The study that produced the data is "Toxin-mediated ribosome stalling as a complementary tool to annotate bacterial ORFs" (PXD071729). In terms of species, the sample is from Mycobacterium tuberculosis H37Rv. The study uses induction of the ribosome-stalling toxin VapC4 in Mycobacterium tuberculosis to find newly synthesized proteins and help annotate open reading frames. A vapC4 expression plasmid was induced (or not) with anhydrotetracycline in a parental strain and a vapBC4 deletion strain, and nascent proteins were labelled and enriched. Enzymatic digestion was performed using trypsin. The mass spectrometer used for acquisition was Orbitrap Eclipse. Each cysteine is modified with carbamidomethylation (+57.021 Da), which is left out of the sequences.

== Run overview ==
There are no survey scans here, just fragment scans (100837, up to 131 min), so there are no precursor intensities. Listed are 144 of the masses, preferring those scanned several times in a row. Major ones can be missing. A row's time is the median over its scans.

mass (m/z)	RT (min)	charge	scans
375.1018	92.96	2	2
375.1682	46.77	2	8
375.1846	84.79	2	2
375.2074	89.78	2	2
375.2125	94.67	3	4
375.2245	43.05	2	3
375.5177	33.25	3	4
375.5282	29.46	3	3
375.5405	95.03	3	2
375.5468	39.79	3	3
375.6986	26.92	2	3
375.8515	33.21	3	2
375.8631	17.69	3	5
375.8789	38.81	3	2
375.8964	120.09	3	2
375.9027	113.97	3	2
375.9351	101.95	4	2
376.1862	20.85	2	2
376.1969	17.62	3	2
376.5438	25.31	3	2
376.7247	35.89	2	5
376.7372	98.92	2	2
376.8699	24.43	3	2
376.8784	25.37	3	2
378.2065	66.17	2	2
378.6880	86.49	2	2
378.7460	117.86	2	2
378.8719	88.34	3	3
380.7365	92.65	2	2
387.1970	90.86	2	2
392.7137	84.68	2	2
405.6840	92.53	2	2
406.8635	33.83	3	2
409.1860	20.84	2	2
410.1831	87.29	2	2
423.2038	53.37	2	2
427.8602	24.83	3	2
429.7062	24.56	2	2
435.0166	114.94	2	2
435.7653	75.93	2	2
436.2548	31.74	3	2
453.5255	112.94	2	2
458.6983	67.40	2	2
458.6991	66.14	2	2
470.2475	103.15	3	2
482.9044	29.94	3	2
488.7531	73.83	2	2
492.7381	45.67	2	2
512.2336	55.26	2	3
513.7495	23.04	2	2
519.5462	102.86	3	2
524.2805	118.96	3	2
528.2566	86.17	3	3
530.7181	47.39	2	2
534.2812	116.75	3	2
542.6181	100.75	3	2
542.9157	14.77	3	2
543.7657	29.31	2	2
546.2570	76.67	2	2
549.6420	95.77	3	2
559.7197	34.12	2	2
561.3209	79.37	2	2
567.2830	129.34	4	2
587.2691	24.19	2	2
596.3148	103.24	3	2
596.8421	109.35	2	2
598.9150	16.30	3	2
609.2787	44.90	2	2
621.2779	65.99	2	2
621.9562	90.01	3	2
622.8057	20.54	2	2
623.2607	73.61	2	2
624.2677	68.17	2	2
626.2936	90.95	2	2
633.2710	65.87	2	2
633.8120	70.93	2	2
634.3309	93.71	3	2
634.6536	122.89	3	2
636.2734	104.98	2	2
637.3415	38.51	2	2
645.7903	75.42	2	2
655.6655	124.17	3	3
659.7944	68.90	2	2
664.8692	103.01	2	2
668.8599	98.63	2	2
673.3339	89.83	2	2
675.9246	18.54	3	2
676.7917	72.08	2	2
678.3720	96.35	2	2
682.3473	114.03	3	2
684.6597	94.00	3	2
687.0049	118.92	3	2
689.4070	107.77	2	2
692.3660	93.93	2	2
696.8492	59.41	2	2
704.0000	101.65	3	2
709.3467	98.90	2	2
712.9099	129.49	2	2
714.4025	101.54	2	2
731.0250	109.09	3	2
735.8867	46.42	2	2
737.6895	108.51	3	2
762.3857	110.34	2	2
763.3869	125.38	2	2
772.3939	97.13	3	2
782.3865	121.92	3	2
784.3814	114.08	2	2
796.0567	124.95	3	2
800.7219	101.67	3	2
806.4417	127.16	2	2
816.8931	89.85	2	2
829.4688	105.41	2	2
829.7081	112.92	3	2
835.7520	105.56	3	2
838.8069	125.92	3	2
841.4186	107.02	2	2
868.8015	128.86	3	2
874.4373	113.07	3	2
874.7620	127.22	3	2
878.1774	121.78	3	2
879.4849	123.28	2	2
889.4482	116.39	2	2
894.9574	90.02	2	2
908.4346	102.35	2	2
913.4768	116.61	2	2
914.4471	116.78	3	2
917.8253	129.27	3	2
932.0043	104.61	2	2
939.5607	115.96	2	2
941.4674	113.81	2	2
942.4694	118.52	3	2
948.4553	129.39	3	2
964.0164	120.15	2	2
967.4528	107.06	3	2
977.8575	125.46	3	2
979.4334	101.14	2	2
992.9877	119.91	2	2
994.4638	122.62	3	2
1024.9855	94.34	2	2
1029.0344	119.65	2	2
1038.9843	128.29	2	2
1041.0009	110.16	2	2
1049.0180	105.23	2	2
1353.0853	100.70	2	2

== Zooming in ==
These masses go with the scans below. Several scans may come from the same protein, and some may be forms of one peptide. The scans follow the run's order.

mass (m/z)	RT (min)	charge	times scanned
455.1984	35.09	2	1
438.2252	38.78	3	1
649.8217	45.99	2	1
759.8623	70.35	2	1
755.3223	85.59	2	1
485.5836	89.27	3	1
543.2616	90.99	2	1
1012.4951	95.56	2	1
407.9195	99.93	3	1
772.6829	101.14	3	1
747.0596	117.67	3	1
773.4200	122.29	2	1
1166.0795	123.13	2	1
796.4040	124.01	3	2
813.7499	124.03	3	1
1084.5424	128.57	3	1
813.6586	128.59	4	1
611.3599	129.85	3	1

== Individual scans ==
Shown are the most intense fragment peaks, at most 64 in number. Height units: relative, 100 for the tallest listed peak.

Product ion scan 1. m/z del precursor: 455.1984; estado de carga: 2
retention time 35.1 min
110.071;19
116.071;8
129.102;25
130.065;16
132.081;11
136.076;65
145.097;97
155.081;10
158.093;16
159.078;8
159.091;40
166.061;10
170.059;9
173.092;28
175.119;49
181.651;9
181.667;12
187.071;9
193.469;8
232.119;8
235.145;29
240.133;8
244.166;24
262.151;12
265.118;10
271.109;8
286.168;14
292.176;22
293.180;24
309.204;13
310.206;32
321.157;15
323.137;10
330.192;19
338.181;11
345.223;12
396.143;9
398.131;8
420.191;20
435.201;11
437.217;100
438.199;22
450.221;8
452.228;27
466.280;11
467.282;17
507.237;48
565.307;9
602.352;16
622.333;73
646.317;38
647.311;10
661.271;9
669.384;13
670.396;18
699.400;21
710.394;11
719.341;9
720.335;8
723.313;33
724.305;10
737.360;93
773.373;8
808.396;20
Hits:
1. WTDGGMSR - 90%
Protein: Molybdopterin molybdenumtransferase 1 (moeA1, P9WJQ7)
Annotation: y1+ +R at 175.12; y2+ +S at 262.15; y4+ +GM at 450.22; y5+ +G at 507.24; y7+ +TD at 723.31; y1-NH3+ at 158.09; W immonium at 159.09
Apparently also in the isolation window: TADGINYR/2 at m/z 455.23, with b2+ at 173.09; y3+ at 452.23; y4+ at 565.31; y5+ at 622.33; y6+ at 737.36; y7+ at 808.40

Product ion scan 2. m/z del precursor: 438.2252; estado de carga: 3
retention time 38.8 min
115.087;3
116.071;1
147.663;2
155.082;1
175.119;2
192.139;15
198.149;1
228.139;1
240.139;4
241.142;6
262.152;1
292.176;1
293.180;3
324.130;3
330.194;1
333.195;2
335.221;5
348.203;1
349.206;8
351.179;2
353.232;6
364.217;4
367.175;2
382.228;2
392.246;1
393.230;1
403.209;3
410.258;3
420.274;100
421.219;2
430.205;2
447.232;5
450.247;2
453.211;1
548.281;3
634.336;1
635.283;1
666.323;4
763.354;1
Hits:
1. GGVHVTDVTNASR - 90%
Protein: Glycerol kinase (glpK, P9WPK1)
Annotation: y1+ +R at 175.12; y2+ +S at 262.15; y4+ +NA at 447.23; y5+ +T at 548.28; b4+ at 351.18; b5+ +V at 450.25; b7+ +TD at 666.32; y4-NH3+ at 430.21

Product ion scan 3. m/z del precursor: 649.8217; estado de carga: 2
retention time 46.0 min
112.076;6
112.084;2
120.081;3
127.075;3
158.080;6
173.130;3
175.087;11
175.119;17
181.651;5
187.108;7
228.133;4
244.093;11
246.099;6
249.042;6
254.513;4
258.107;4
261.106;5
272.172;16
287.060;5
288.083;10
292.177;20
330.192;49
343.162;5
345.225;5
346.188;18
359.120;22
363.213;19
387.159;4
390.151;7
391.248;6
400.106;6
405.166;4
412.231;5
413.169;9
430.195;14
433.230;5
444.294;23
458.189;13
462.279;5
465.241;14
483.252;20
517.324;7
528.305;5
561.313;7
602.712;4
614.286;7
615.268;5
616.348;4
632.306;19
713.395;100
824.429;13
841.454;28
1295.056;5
Hits:
1. AGDDVQPGDVAVR - 99%
Protein: Molybdopterin molybdenumtransferase 1 (moeA1, P9WJQ7)
Annotation: y1+ +R at 175.12; y3+ +AV at 345.23; y4+ +V at 444.29; y6+ +GD at 616.35; y7+ +P at 713.40; y8+ +Q at 841.45; b3+ +AGD at 244.09; b4+ +D at 359.12; b5+ +V at 458.19; y8-NH3+ at 824.43; a5+ at 430.20; GDD internal at 288.08; DVQ internal at 343.16

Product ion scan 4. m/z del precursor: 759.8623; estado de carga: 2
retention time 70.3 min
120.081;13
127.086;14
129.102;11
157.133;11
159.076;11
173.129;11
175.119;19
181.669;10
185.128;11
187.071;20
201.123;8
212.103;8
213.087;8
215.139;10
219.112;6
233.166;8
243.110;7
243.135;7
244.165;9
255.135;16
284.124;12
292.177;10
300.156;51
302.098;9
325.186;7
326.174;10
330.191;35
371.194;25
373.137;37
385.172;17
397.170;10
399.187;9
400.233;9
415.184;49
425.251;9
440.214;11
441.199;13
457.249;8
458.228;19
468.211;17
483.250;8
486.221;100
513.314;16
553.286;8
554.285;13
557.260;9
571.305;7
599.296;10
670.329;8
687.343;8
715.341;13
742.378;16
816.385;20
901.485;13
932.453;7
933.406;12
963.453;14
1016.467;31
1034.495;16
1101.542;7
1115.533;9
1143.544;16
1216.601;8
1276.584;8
Hits:
1. LEGGQAFTAEDQPR - 99%
Protein: Non-homologous end joining protein Ku (mku, P9WKD9)
Annotation: y1+ +R at 175.12; y3+ +QP at 400.23; y6+ +AED at 715.34; y7+ +T at 816.39; y8+ +F at 963.45; y9+ +A at 1034.50; y12+ +GGQ at 1276.58; b2+ +LE at 243.14; b3+ +G at 300.16; b5-NH3+ at 468.21; a2+ at 215.14; GGQ internal at 243.11; EDQ internal at 373.14; F immonium at 120.08

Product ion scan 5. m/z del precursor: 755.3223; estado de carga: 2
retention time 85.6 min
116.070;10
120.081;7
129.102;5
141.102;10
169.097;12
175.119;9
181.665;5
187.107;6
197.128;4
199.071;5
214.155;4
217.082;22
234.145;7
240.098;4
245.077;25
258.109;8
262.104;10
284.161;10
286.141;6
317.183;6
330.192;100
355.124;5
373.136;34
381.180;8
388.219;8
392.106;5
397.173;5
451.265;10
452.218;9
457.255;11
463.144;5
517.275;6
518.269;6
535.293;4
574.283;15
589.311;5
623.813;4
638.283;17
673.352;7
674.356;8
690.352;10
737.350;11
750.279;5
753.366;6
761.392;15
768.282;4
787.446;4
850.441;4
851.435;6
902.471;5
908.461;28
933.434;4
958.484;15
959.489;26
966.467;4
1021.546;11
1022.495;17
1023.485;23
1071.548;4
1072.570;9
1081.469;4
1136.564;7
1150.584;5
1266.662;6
Hits:
1. CCAAASFIDTEPAP - 90%
Protein: Conserved protein (Rv1944c, P95270)
Annotation: y1+ +P at 116.07; y2+ +A at 187.11; y3+ +P at 284.16; b3+ +CCA at 392.11; b4+ +A at 463.14; b7+ +ASF at 768.28; y2-H2O+ at 169.10; F immonium at 120.08
Apparently also in the isolation window: DEQIGDLVGEAM(ox)SK/2 at m/z 754.35, with y2+ at 234.15; b2+ at 245.08; b3+ at 373.14; y3+ at 381.18; y4+ at 452.22; y6+ at 638.28; y7+ at 737.35; y8+ at 850.44

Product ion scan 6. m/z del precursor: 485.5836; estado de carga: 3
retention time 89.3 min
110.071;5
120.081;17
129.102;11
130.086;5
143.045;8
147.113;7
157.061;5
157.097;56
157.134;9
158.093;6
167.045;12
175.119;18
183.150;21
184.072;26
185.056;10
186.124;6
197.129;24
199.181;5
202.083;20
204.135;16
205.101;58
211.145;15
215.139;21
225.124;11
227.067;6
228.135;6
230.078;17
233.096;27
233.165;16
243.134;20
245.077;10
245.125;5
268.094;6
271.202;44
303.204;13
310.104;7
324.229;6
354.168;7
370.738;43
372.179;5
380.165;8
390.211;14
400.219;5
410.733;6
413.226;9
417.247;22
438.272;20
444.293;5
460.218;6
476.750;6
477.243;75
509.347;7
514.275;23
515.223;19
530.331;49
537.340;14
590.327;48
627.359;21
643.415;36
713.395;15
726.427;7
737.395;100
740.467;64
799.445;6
Compared with scan 3, this peptide measures about 156.10 Da heavier. Recurring here: scan 3's y1+, y4+ and y7+. Shifted by that mass: that scan's b4+ to 515.22 (b5+ here).
Hits:
1. RAGDDVQPGDVAVR - 90%
Protein: Molybdopterin molybdenumtransferase 1 (moeA1, P9WJQ7)
Annotation: y1+ +R at 175.12; y4+ +VAV at 444.29; y7+ +PGD at 713.40; b5+ at 515.22; y1-NH3+ at 158.09
Apparently also in the isolation window: NDPLLNVGK/2 at m/z 485.27, with y1+ at 147.11; y2+ at 204.14; b2+ at 230.08; y3+ at 303.20; y4+ at 417.25; y5+ at 530.33; y6+ at 643.42; y7+ at 740.47

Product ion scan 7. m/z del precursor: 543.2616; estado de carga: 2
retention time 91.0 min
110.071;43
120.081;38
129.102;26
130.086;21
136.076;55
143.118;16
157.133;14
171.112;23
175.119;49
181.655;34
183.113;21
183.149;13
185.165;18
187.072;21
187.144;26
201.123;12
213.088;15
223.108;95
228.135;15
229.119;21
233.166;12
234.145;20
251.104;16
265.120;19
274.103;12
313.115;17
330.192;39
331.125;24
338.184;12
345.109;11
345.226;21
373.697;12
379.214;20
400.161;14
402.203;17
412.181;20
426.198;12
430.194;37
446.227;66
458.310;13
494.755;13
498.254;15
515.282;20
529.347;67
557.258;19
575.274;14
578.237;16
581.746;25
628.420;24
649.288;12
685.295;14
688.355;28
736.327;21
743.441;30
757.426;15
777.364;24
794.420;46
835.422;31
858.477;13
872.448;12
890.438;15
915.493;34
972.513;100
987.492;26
Hits:
1. SYFLEPDSK - 99%
Protein: Non-homologous end joining protein Ku (mku, P9WKD9)
Annotation: y2+ +SK at 234.15; y4+ +PD at 446.23; y5+ +E at 575.27; y6+ +L at 688.36; y7+ +F at 835.42; b2+ +SY at 251.10; y1-H2O+ at 129.10; y1-NH3+ at 130.09; y5-H2O+ at 557.26; a2+ at 223.11; F immonium at 120.08; Y immonium at 136.08
Apparently also in the isolation window: LGGDDVALAVR/2 at m/z 543.30, with b2+ at 171.11; y1+ at 175.12; b3+ at 228.14; y3+ at 345.23; y4+ at 458.31; y5+ at 529.35; y6+ at 628.42; y7+ at 743.44; y8+ at 858.48; y9+ at 915.49; y10+ at 972.51

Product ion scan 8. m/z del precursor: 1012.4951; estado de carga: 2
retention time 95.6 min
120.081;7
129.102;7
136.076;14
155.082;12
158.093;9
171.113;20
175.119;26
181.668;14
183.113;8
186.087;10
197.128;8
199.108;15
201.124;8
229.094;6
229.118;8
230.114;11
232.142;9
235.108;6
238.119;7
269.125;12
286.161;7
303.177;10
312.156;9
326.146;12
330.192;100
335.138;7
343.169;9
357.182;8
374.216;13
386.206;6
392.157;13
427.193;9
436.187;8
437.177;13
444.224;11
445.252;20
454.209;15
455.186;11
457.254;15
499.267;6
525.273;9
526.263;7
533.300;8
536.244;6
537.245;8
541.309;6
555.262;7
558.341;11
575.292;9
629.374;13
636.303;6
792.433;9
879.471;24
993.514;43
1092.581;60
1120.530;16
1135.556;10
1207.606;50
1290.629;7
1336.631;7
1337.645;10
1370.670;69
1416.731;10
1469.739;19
Hits:
1. TPGNGQVYDVNSYALAAAGR - 99%
Protein: Molybdopterin molybdenumtransferase 1 (moeA1, P9WJQ7)
Annotation: y1+ +R at 175.12; y2+ +G at 232.14; y3+ +A at 303.18; y4+ +A at 374.22; y5+ +A at 445.25; y6+ +L at 558.34; y7+ +A at 629.37; y8+ +Y at 792.43; y9+ +S at 879.47; y10+ +N at 993.51; y11+ +V at 1092.58; y12+ +D at 1207.61; y13+ +Y at 1370.67; y14+ +V at 1469.74; b2+ +TP at 199.11; b5+ +GNG at 427.19; y1-NH3+ at 158.09; y6-NH3+ at 541.31; b3-H2O+ at 238.12; b6-H2O+ at 537.25; b7-H2O+ at 636.30; a2+ at 171.11; PG internal at 155.08; GQ internal at 186.09; GNG internal at 229.09; YA internal at 235.11; PGN internal at 269.13; PGNG internal at 326.15; Y immonium at 136.08

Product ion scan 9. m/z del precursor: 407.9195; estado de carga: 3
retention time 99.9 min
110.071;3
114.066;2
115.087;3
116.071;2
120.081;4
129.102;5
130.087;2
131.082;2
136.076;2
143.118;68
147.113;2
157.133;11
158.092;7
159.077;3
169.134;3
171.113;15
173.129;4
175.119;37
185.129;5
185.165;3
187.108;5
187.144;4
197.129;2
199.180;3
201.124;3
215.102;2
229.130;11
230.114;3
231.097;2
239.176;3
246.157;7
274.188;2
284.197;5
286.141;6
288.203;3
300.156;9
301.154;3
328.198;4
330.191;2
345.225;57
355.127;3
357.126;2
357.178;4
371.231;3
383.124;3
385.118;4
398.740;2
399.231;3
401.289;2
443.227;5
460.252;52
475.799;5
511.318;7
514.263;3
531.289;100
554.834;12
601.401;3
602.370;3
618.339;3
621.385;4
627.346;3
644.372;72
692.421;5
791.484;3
Hits:
1. ISAAAVAPRPIR - 90%
Protein: Molybdopterin molybdenumtransferase 1 (moeA1, P9WJQ7)
Annotation: y1+ +R at 175.12; y2+ +I at 288.20; y9++ at 475.80; y10++ +A at 511.32; y11++ +S at 554.83; b2+ +IS at 201.12; y1-NH3+ at 158.09; y5-NH3+ at 621.39; y6-NH3+ at 692.42; y7-NH3+ at 791.48; a2+ at 173.13

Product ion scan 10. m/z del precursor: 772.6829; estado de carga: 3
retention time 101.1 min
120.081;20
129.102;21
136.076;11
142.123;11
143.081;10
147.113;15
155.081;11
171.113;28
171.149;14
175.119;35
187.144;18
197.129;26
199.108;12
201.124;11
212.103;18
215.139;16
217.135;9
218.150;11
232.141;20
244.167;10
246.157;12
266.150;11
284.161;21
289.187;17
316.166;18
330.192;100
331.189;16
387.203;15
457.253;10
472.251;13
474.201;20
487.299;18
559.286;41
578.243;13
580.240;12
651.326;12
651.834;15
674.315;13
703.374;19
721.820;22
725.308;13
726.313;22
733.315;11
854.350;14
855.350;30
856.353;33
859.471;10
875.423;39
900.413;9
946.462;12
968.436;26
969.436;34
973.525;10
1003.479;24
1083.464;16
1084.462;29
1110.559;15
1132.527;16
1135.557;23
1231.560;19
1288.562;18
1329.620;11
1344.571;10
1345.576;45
Hits:
1. VAPFAAWCAEQGQEPDSPEAR - 90%
Protein: Conserved protein (Rv1944c, P95270)
Annotation: y1+ +R at 175.12; y2+ +A at 246.16; y4+ +PE at 472.25; y5+ +S at 559.29; y6+ +D at 674.32; y8+ +EP at 900.41; b2+ +VA at 171.11; b11+ at 1231.56; F immonium at 120.08

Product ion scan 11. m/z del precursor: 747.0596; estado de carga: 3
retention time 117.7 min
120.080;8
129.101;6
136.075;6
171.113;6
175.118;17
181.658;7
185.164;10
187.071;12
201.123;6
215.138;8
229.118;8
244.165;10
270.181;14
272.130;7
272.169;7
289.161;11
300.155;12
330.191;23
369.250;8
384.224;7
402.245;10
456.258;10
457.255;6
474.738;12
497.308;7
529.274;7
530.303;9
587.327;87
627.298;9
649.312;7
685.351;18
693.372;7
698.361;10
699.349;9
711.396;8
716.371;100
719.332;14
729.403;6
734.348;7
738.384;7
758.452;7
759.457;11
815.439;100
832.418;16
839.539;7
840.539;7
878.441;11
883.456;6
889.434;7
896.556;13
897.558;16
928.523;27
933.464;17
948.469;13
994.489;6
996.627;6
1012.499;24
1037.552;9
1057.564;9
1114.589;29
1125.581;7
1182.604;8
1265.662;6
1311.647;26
Hits:
1. VGIVSNDPTELGEIVEGQLNR - 99%
Protein: Molybdopterin molybdenumtransferase 1 (moeA1, P9WJQ7)
Annotation: y1+ +R at 175.12; y2+ +N at 289.16; y3+ +L at 402.25; y4+ +Q at 530.30; y5+ +G at 587.33; y6+ +E at 716.37; y7+ +V at 815.44; y8+ +I at 928.52; y9+ +E at 1057.56; y10+ +G at 1114.59; b3+ +VGI at 270.18; b4+ +V at 369.25; b7+ +SND at 685.35; b9+ +PT at 883.46; b10+ +E at 1012.50; b11+ +L at 1125.58; b12+ +G at 1182.60; b13+ +E at 1311.65; y6-H2O+ at 698.36; y6-NH3+ at 699.35; y8-NH3++ at 456.26; b10-H2O+ at 994.49; a2+ at 129.10; GI internal at 171.11; GE internal at 187.07; VE-CO internal at 201.12; VE internal at 229.12; ELG internal at 300.16; PTELGE internal at 627.30

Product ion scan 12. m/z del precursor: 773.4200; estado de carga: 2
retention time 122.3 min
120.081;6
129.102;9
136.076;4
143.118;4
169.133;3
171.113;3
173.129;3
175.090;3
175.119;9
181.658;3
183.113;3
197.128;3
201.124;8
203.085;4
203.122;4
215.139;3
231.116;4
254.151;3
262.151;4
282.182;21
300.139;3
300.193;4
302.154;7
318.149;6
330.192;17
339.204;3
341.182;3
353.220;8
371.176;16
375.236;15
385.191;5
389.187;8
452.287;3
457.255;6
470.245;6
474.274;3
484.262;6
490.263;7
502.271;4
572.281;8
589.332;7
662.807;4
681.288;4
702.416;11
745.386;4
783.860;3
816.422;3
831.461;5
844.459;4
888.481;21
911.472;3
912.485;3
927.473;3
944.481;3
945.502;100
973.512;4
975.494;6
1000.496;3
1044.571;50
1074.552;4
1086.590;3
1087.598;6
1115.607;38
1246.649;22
Hits:
1. LSVMAVGGELVDISR - 99%
Protein: Molybdopterin molybdenumtransferase 1 (moeA1, P9WJQ7)
Annotation: y1+ +R at 175.12; y2+ +S at 262.15; y3+ +I at 375.24; y4+ +D at 490.26; y5+ +V at 589.33; y6+ +L at 702.42; y7+ +E at 831.46; y8+ +G at 888.48; y9+ +G at 945.50; y10+ +V at 1044.57; y11+ +A at 1115.61; y12+ +M at 1246.65; b2+ +LS at 201.12; b3+ +V at 300.19; b5+ +MA at 502.27; b2-H2O+ at 183.11; b3-H2O+ at 282.18; b5-H2O+ at 484.26; a2+ at 173.13; a5+ at 474.27; AV-CO internal at 143.12; AV internal at 171.11; MA-CO internal at 175.09; MA internal at 203.09; VM-CO internal at 203.12; VM internal at 231.12; SVM-H2O internal at 300.14; VMA internal at 302.15; SVM internal at 318.15; SVMA internal at 389.19

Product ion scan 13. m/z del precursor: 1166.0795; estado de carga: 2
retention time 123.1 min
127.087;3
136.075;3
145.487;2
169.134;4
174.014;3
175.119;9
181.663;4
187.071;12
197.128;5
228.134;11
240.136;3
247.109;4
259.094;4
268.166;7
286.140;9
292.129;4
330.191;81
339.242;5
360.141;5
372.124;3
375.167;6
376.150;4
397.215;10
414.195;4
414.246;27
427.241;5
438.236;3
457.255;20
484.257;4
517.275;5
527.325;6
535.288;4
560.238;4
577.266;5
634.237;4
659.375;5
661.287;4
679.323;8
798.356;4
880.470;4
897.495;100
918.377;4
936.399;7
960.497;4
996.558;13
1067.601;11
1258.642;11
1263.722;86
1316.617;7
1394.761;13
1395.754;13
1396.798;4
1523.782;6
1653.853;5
Hits:
1. GEVQYTEEMPVAVPWSLPAAR with an M+1 precursor - 99%
Protein: Nucleoside triphosphate pyrophosphohydrolase (mazG, P96379)
Annotation: y1+ +R at 175.12; y4+ +PAA at 414.25; y5+ +L at 527.33; y8+ +PWS at 897.50; y9+ +V at 996.56; y10+ +A at 1067.60; y12+ +PV at 1263.72; y13+ +M at 1394.76; b2+ +GE at 187.07; b3+ +V at 286.14; b4+ +Q at 414.20; b5+ +Y at 577.27; b8+ +TEE at 936.40; y4-NH3+ at 397.22; y8-NH3+ at 880.47; b5-NH3+ at 560.24; b6-NH3+ at 661.29; b8-H2O+ at 918.38; PV-CO internal at 169.13; PV internal at 197.13; VQ internal at 228.13; PAA internal at 240.14; EE internal at 259.09; PVA internal at 268.17; QY internal at 292.13; TEE internal at 360.14; PWSL internal at 484.26; Y immonium at 136.08; y13+ isotope at 1395.75

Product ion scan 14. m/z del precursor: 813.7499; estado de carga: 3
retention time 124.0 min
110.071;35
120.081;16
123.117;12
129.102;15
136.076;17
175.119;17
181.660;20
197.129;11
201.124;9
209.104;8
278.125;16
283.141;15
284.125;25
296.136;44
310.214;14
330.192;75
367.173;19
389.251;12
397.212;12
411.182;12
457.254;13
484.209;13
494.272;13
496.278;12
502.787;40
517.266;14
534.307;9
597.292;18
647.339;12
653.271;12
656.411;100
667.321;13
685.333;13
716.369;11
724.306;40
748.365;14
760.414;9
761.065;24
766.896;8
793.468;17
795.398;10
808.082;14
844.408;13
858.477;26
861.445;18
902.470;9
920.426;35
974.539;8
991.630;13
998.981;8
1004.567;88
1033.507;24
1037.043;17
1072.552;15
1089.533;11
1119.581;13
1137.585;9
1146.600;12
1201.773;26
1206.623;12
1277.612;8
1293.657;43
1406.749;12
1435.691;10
Hits:
1. SAHAGNDAPVLLSSDPNHPAVITR - 99%
Protein: Nucleoside triphosphate pyrophosphohydrolase (mazG, P96379)
Annotation: y1+ +R at 175.12; y3+ +IT at 389.25; y6+ +PAV at 656.41; y7+ +H at 793.47; y9+ +PN at 1004.57; y9++ at 502.79; y10+ +D at 1119.58; y11+ +S at 1206.62; y12+ +S at 1293.66; y12++ at 647.34; y13+ +L at 1406.75; y14++ +L at 760.41; y16++ +PV at 858.48; y20++ at 1037.04; y21++ +A at 1072.55; y22+++ +H at 761.07; b3+ +SAH at 296.14; b4+ +A at 367.17; b7+ +GND at 653.27; b8+ +A at 724.31; b9++ +P at 411.18; b10+ +V at 920.43; b11+ +L at 1033.51; b11++ at 517.27; b12+ +L at 1146.60; b15+ +SSD at 1435.69; y9-NH3++ at 494.27; b3-H2O+ at 278.13; precursor-NH3+++ at 808.08; PV internal at 197.13; LS internal at 201.12; AH internal at 209.10; DAP internal at 284.13; PVL internal at 310.21; H immonium at 110.07

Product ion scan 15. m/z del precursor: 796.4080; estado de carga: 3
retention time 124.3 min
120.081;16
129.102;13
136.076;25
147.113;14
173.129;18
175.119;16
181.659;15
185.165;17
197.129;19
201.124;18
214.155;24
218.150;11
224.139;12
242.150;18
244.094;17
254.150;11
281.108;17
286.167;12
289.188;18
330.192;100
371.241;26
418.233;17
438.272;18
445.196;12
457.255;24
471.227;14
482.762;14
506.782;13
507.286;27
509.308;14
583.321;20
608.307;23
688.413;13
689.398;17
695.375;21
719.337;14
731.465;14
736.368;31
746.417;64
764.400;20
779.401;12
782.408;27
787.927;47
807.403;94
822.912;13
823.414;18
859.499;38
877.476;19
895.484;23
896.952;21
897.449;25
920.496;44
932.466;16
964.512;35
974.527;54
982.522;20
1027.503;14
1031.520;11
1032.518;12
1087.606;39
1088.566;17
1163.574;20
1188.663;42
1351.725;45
Hits:
1. APGVLAGESISLEDQLAQW(kyn)EAAK - 90%
Protein: Nucleoside triphosphate pyrophosphohydrolase (mazG, P96379)
Annotation: y1+ +K at 147.11; y2+ +A at 218.15; y3+ +A at 289.19; y4+ +E at 418.23; y5+ +W(kyn) at 608.31; y6+ +Q at 736.37; y7+ +A at 807.40; y8+ +L at 920.50; y10+ +DQ at 1163.57; b5+ at 438.27; b6+ +A at 509.31; b8+ +GE at 695.38; b9+ +S at 782.41; b10+ +I at 895.48; b11+ +S at 982.52; y1-H2O+ at 129.10; y2-NH3+ at 201.12; y6-NH3+ at 719.34; y9-NH3+ at 1031.52; b9-H2O+ at 764.40; b10-H2O+ at 877.48; b11-H2O+ at 964.51; LAG internal at 242.15; PGV internal at 254.15; SLED internal at 445.20; y9-NH3+ isotope at 1032.52

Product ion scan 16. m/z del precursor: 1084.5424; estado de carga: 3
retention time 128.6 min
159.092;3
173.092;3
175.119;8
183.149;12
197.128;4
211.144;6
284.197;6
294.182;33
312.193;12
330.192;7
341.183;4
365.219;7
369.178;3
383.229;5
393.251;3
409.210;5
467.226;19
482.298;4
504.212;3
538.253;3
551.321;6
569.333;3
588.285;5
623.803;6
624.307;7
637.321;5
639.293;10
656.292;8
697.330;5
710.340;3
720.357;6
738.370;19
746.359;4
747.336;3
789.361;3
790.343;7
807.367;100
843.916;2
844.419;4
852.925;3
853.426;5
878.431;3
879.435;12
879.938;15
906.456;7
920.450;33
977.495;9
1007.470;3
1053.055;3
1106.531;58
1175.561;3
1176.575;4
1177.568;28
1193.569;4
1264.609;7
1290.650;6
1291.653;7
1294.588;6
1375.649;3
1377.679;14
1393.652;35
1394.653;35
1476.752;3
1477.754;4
Hits:
1. VPPVDETPAAESAEPITAVSLAWLPAGDYER - 98%
Protein: Conserved protein (Rv1944c, P95270)
Annotation: y1+ +R at 175.12; y3+ +YE at 467.23; y7+ at 807.37; y8+ +L at 920.45; y10+ +AW at 1177.57; y11+ +L at 1290.65; y12+ +S at 1377.68; y13+ +V at 1476.75; b2+ +VP at 197.13; b3+ +P at 294.18; b4+ +V at 393.25; b6+ +DE at 637.32; b7+ +T at 738.37; b9+ +PA at 906.46; b10+ +A at 977.50; b11+ +E at 1106.53; b12+ +S at 1193.57; b13+ +A at 1264.61; b14+ +E at 1393.65; y7-H2O+ at 789.36; y7-NH3+ at 790.34; b7-H2O+ at 720.36; b12-H2O+ at 1175.56; b14-H2O+ at 1375.65; TA internal at 173.09; PI-CO internal at 183.15; PI internal at 211.14; PIT internal at 312.19; TPAA internal at 341.18; PAAE internal at 369.18; PITA internal at 383.23; PPVD internal at 409.21; PITAV internal at 482.30; PAGDY internal at 504.21; PPVDE internal at 538.25; PITAVS internal at 569.33; W immonium at 159.09; y11+ isotope at 1291.65; b14+ isotope at 1394.65; y13+ isotope at 1477.75

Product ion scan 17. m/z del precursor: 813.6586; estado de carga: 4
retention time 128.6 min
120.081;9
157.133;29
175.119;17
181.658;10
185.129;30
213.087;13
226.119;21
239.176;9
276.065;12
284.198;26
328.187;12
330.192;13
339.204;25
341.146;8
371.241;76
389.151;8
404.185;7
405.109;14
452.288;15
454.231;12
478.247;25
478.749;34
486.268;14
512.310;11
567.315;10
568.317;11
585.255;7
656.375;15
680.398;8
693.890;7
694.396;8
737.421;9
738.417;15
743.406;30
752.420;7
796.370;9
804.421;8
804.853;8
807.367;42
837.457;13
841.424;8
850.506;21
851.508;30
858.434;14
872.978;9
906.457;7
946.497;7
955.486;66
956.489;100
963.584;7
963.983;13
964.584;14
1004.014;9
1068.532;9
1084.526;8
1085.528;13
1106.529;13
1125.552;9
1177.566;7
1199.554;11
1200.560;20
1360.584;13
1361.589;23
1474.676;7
The same neutral mass as scan 16, at another charge and at about the same time. Recurring here: scan 16's b9+, b11+, y1+, y7+ and y10+.
Hits:
1. VPPVDETPAAESAEPITAVSLAWLPAGDYER - 60%
Protein: Conserved protein (Rv1944c, P95270), if the peptide is right
Annotation: y1+ +R at 175.12; y7+ at 807.37; y7++ at 404.19; y10+ +AWL at 1177.57; b9+ at 906.46; b11+ +AE at 1106.53
Apparently also in the isolation window: ALVLDPQIILCDEPDSGLDPVR/3 at m/z 812.42, with b2+ at 185.13; b3+ at 284.20; y3+ at 371.24; y4+ at 486.27; b5+ at 512.31; y6+ at 656.38; b7+ at 737.42; y7+ at 743.41; b8+ at 850.51; y8+ at 858.43; y9+ at 955.49; b9+ at 963.58; y10+ at 1084.53; y11+ at 1199.55

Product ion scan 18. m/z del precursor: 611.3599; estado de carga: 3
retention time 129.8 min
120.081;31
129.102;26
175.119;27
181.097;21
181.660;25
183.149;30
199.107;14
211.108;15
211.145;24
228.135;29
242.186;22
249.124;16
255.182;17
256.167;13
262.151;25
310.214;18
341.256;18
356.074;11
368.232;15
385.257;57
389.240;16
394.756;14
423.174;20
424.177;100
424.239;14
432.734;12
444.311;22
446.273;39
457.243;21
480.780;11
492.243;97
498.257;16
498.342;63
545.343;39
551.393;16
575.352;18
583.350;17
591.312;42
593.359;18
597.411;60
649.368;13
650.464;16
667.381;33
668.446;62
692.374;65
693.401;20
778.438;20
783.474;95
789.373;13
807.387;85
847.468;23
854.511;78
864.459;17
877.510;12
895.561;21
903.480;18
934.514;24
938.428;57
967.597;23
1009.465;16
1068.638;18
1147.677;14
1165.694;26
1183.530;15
Hits:
1. VQTGAPLPTLADAVLPLR - 99%
Protein: Molybdopterin molybdenumtransferase 1 (moeA1, P9WJQ7)
Annotation: y1+ +R at 175.12; y3+ +PL at 385.26; y4+ +L at 498.34; y5+ +V at 597.41; y6+ +A at 668.45; y7+ +D at 783.47; y8+ +A at 854.51; y9+ +L at 967.60; y10+ +T at 1068.64; y11+ +P at 1165.69; y11++ at 583.35; b2+ +VQ at 228.14; b5+ +TGA at 457.24; b7+ +PL at 667.38; y3-NH3+ at 368.23; y11-H2O+ at 1147.68; b2-NH3+ at 211.11; b7-H2O+ at 649.37; b9-H2O+ at 847.47; VLP internal at 310.21; PTLAD internal at 498.26
Apparently also in the isolation window: LKVPLVSSAMDTVTESR/3 at m/z 611.66, with b2+ at 242.19; y2+ at 262.15; b3+ at 341.26; y4+ at 492.24; b5+ at 551.39; y5+ at 591.31; b6+ at 650.46; y7+ at 807.39; b9+ at 895.56; y8+ at 938.43; y9+ at 1009.47; y11+ at 1183.53

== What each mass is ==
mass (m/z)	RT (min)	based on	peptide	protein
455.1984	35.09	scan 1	WTDGGMSR	moeA1
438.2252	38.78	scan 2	GGVHVTDVTNASR	glpK
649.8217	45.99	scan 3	AGDDVQPGDVAVR	moeA1
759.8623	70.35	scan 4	LEGGQAFTAEDQPR	mku
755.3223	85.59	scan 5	CCAAASFIDTEPAP	Conserved protein (P95270)
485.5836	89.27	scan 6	RAGDDVQPGDVAVR	moeA1
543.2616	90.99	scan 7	SYFLEPDSK	mku
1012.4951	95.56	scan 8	TPGNGQVYDVNSYALAAAGR	moeA1
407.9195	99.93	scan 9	ISAAAVAPRPIR	moeA1
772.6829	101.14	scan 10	VAPFAAWCAEQGQEPDSPEAR	Conserved protein (P95270)
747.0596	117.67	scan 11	VGIVSNDPTELGEIVEGQLNR	moeA1
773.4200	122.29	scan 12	LSVMAVGGELVDISR	moeA1
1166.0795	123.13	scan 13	GEVQYTEEMPVAVPWSLPAAR with an M+1 precursor	mazG
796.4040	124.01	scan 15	APGVLAGESISLEDQLAQW(kyn)EAAK	mazG
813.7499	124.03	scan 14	SAHAGNDAPVLLSSDPNHPAVITR	mazG
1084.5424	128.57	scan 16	VPPVDETPAAESAEPITAVSLAWLPAGDYER	Conserved protein (P95270)
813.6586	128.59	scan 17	VPPVDETPAAESAEPITAVSLAWLPAGDYER (uncertain)	Conserved protein (P95270), if the peptide is right
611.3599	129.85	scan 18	VQTGAPLPTLADAVLPLR	moeA1

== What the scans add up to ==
- Scans 1, 3, 6, 8, 9, 11, 12 and 18: 8 peptides of Molybdopterin molybdenumtransferase 1 (moeA1, P9WJQ7). These scans cover residues 11-22, 111-136, 151-164, 193-227 and 236-256 of its 426 residues.
- Scans 4 and 7: 2 peptides of Non-homologous end joining protein Ku (mku, P9WKD9). These scans cover residues 109-117 and 227-240 of its 273 residues.
- Scans 5, 10 and 16: 3 peptides of Conserved protein (Rv1944c, P95270). These scans cover residues 44-74, 126-146 and 183-196 of its 196 residues. Scan 17 may belong here too.
- Scans 13, 14 and 15: 3 peptides of Nucleoside triphosphate pyrophosphohydrolase (mazG, P96379). These scans cover residues 24-68 and 178-200 of its 325 residues.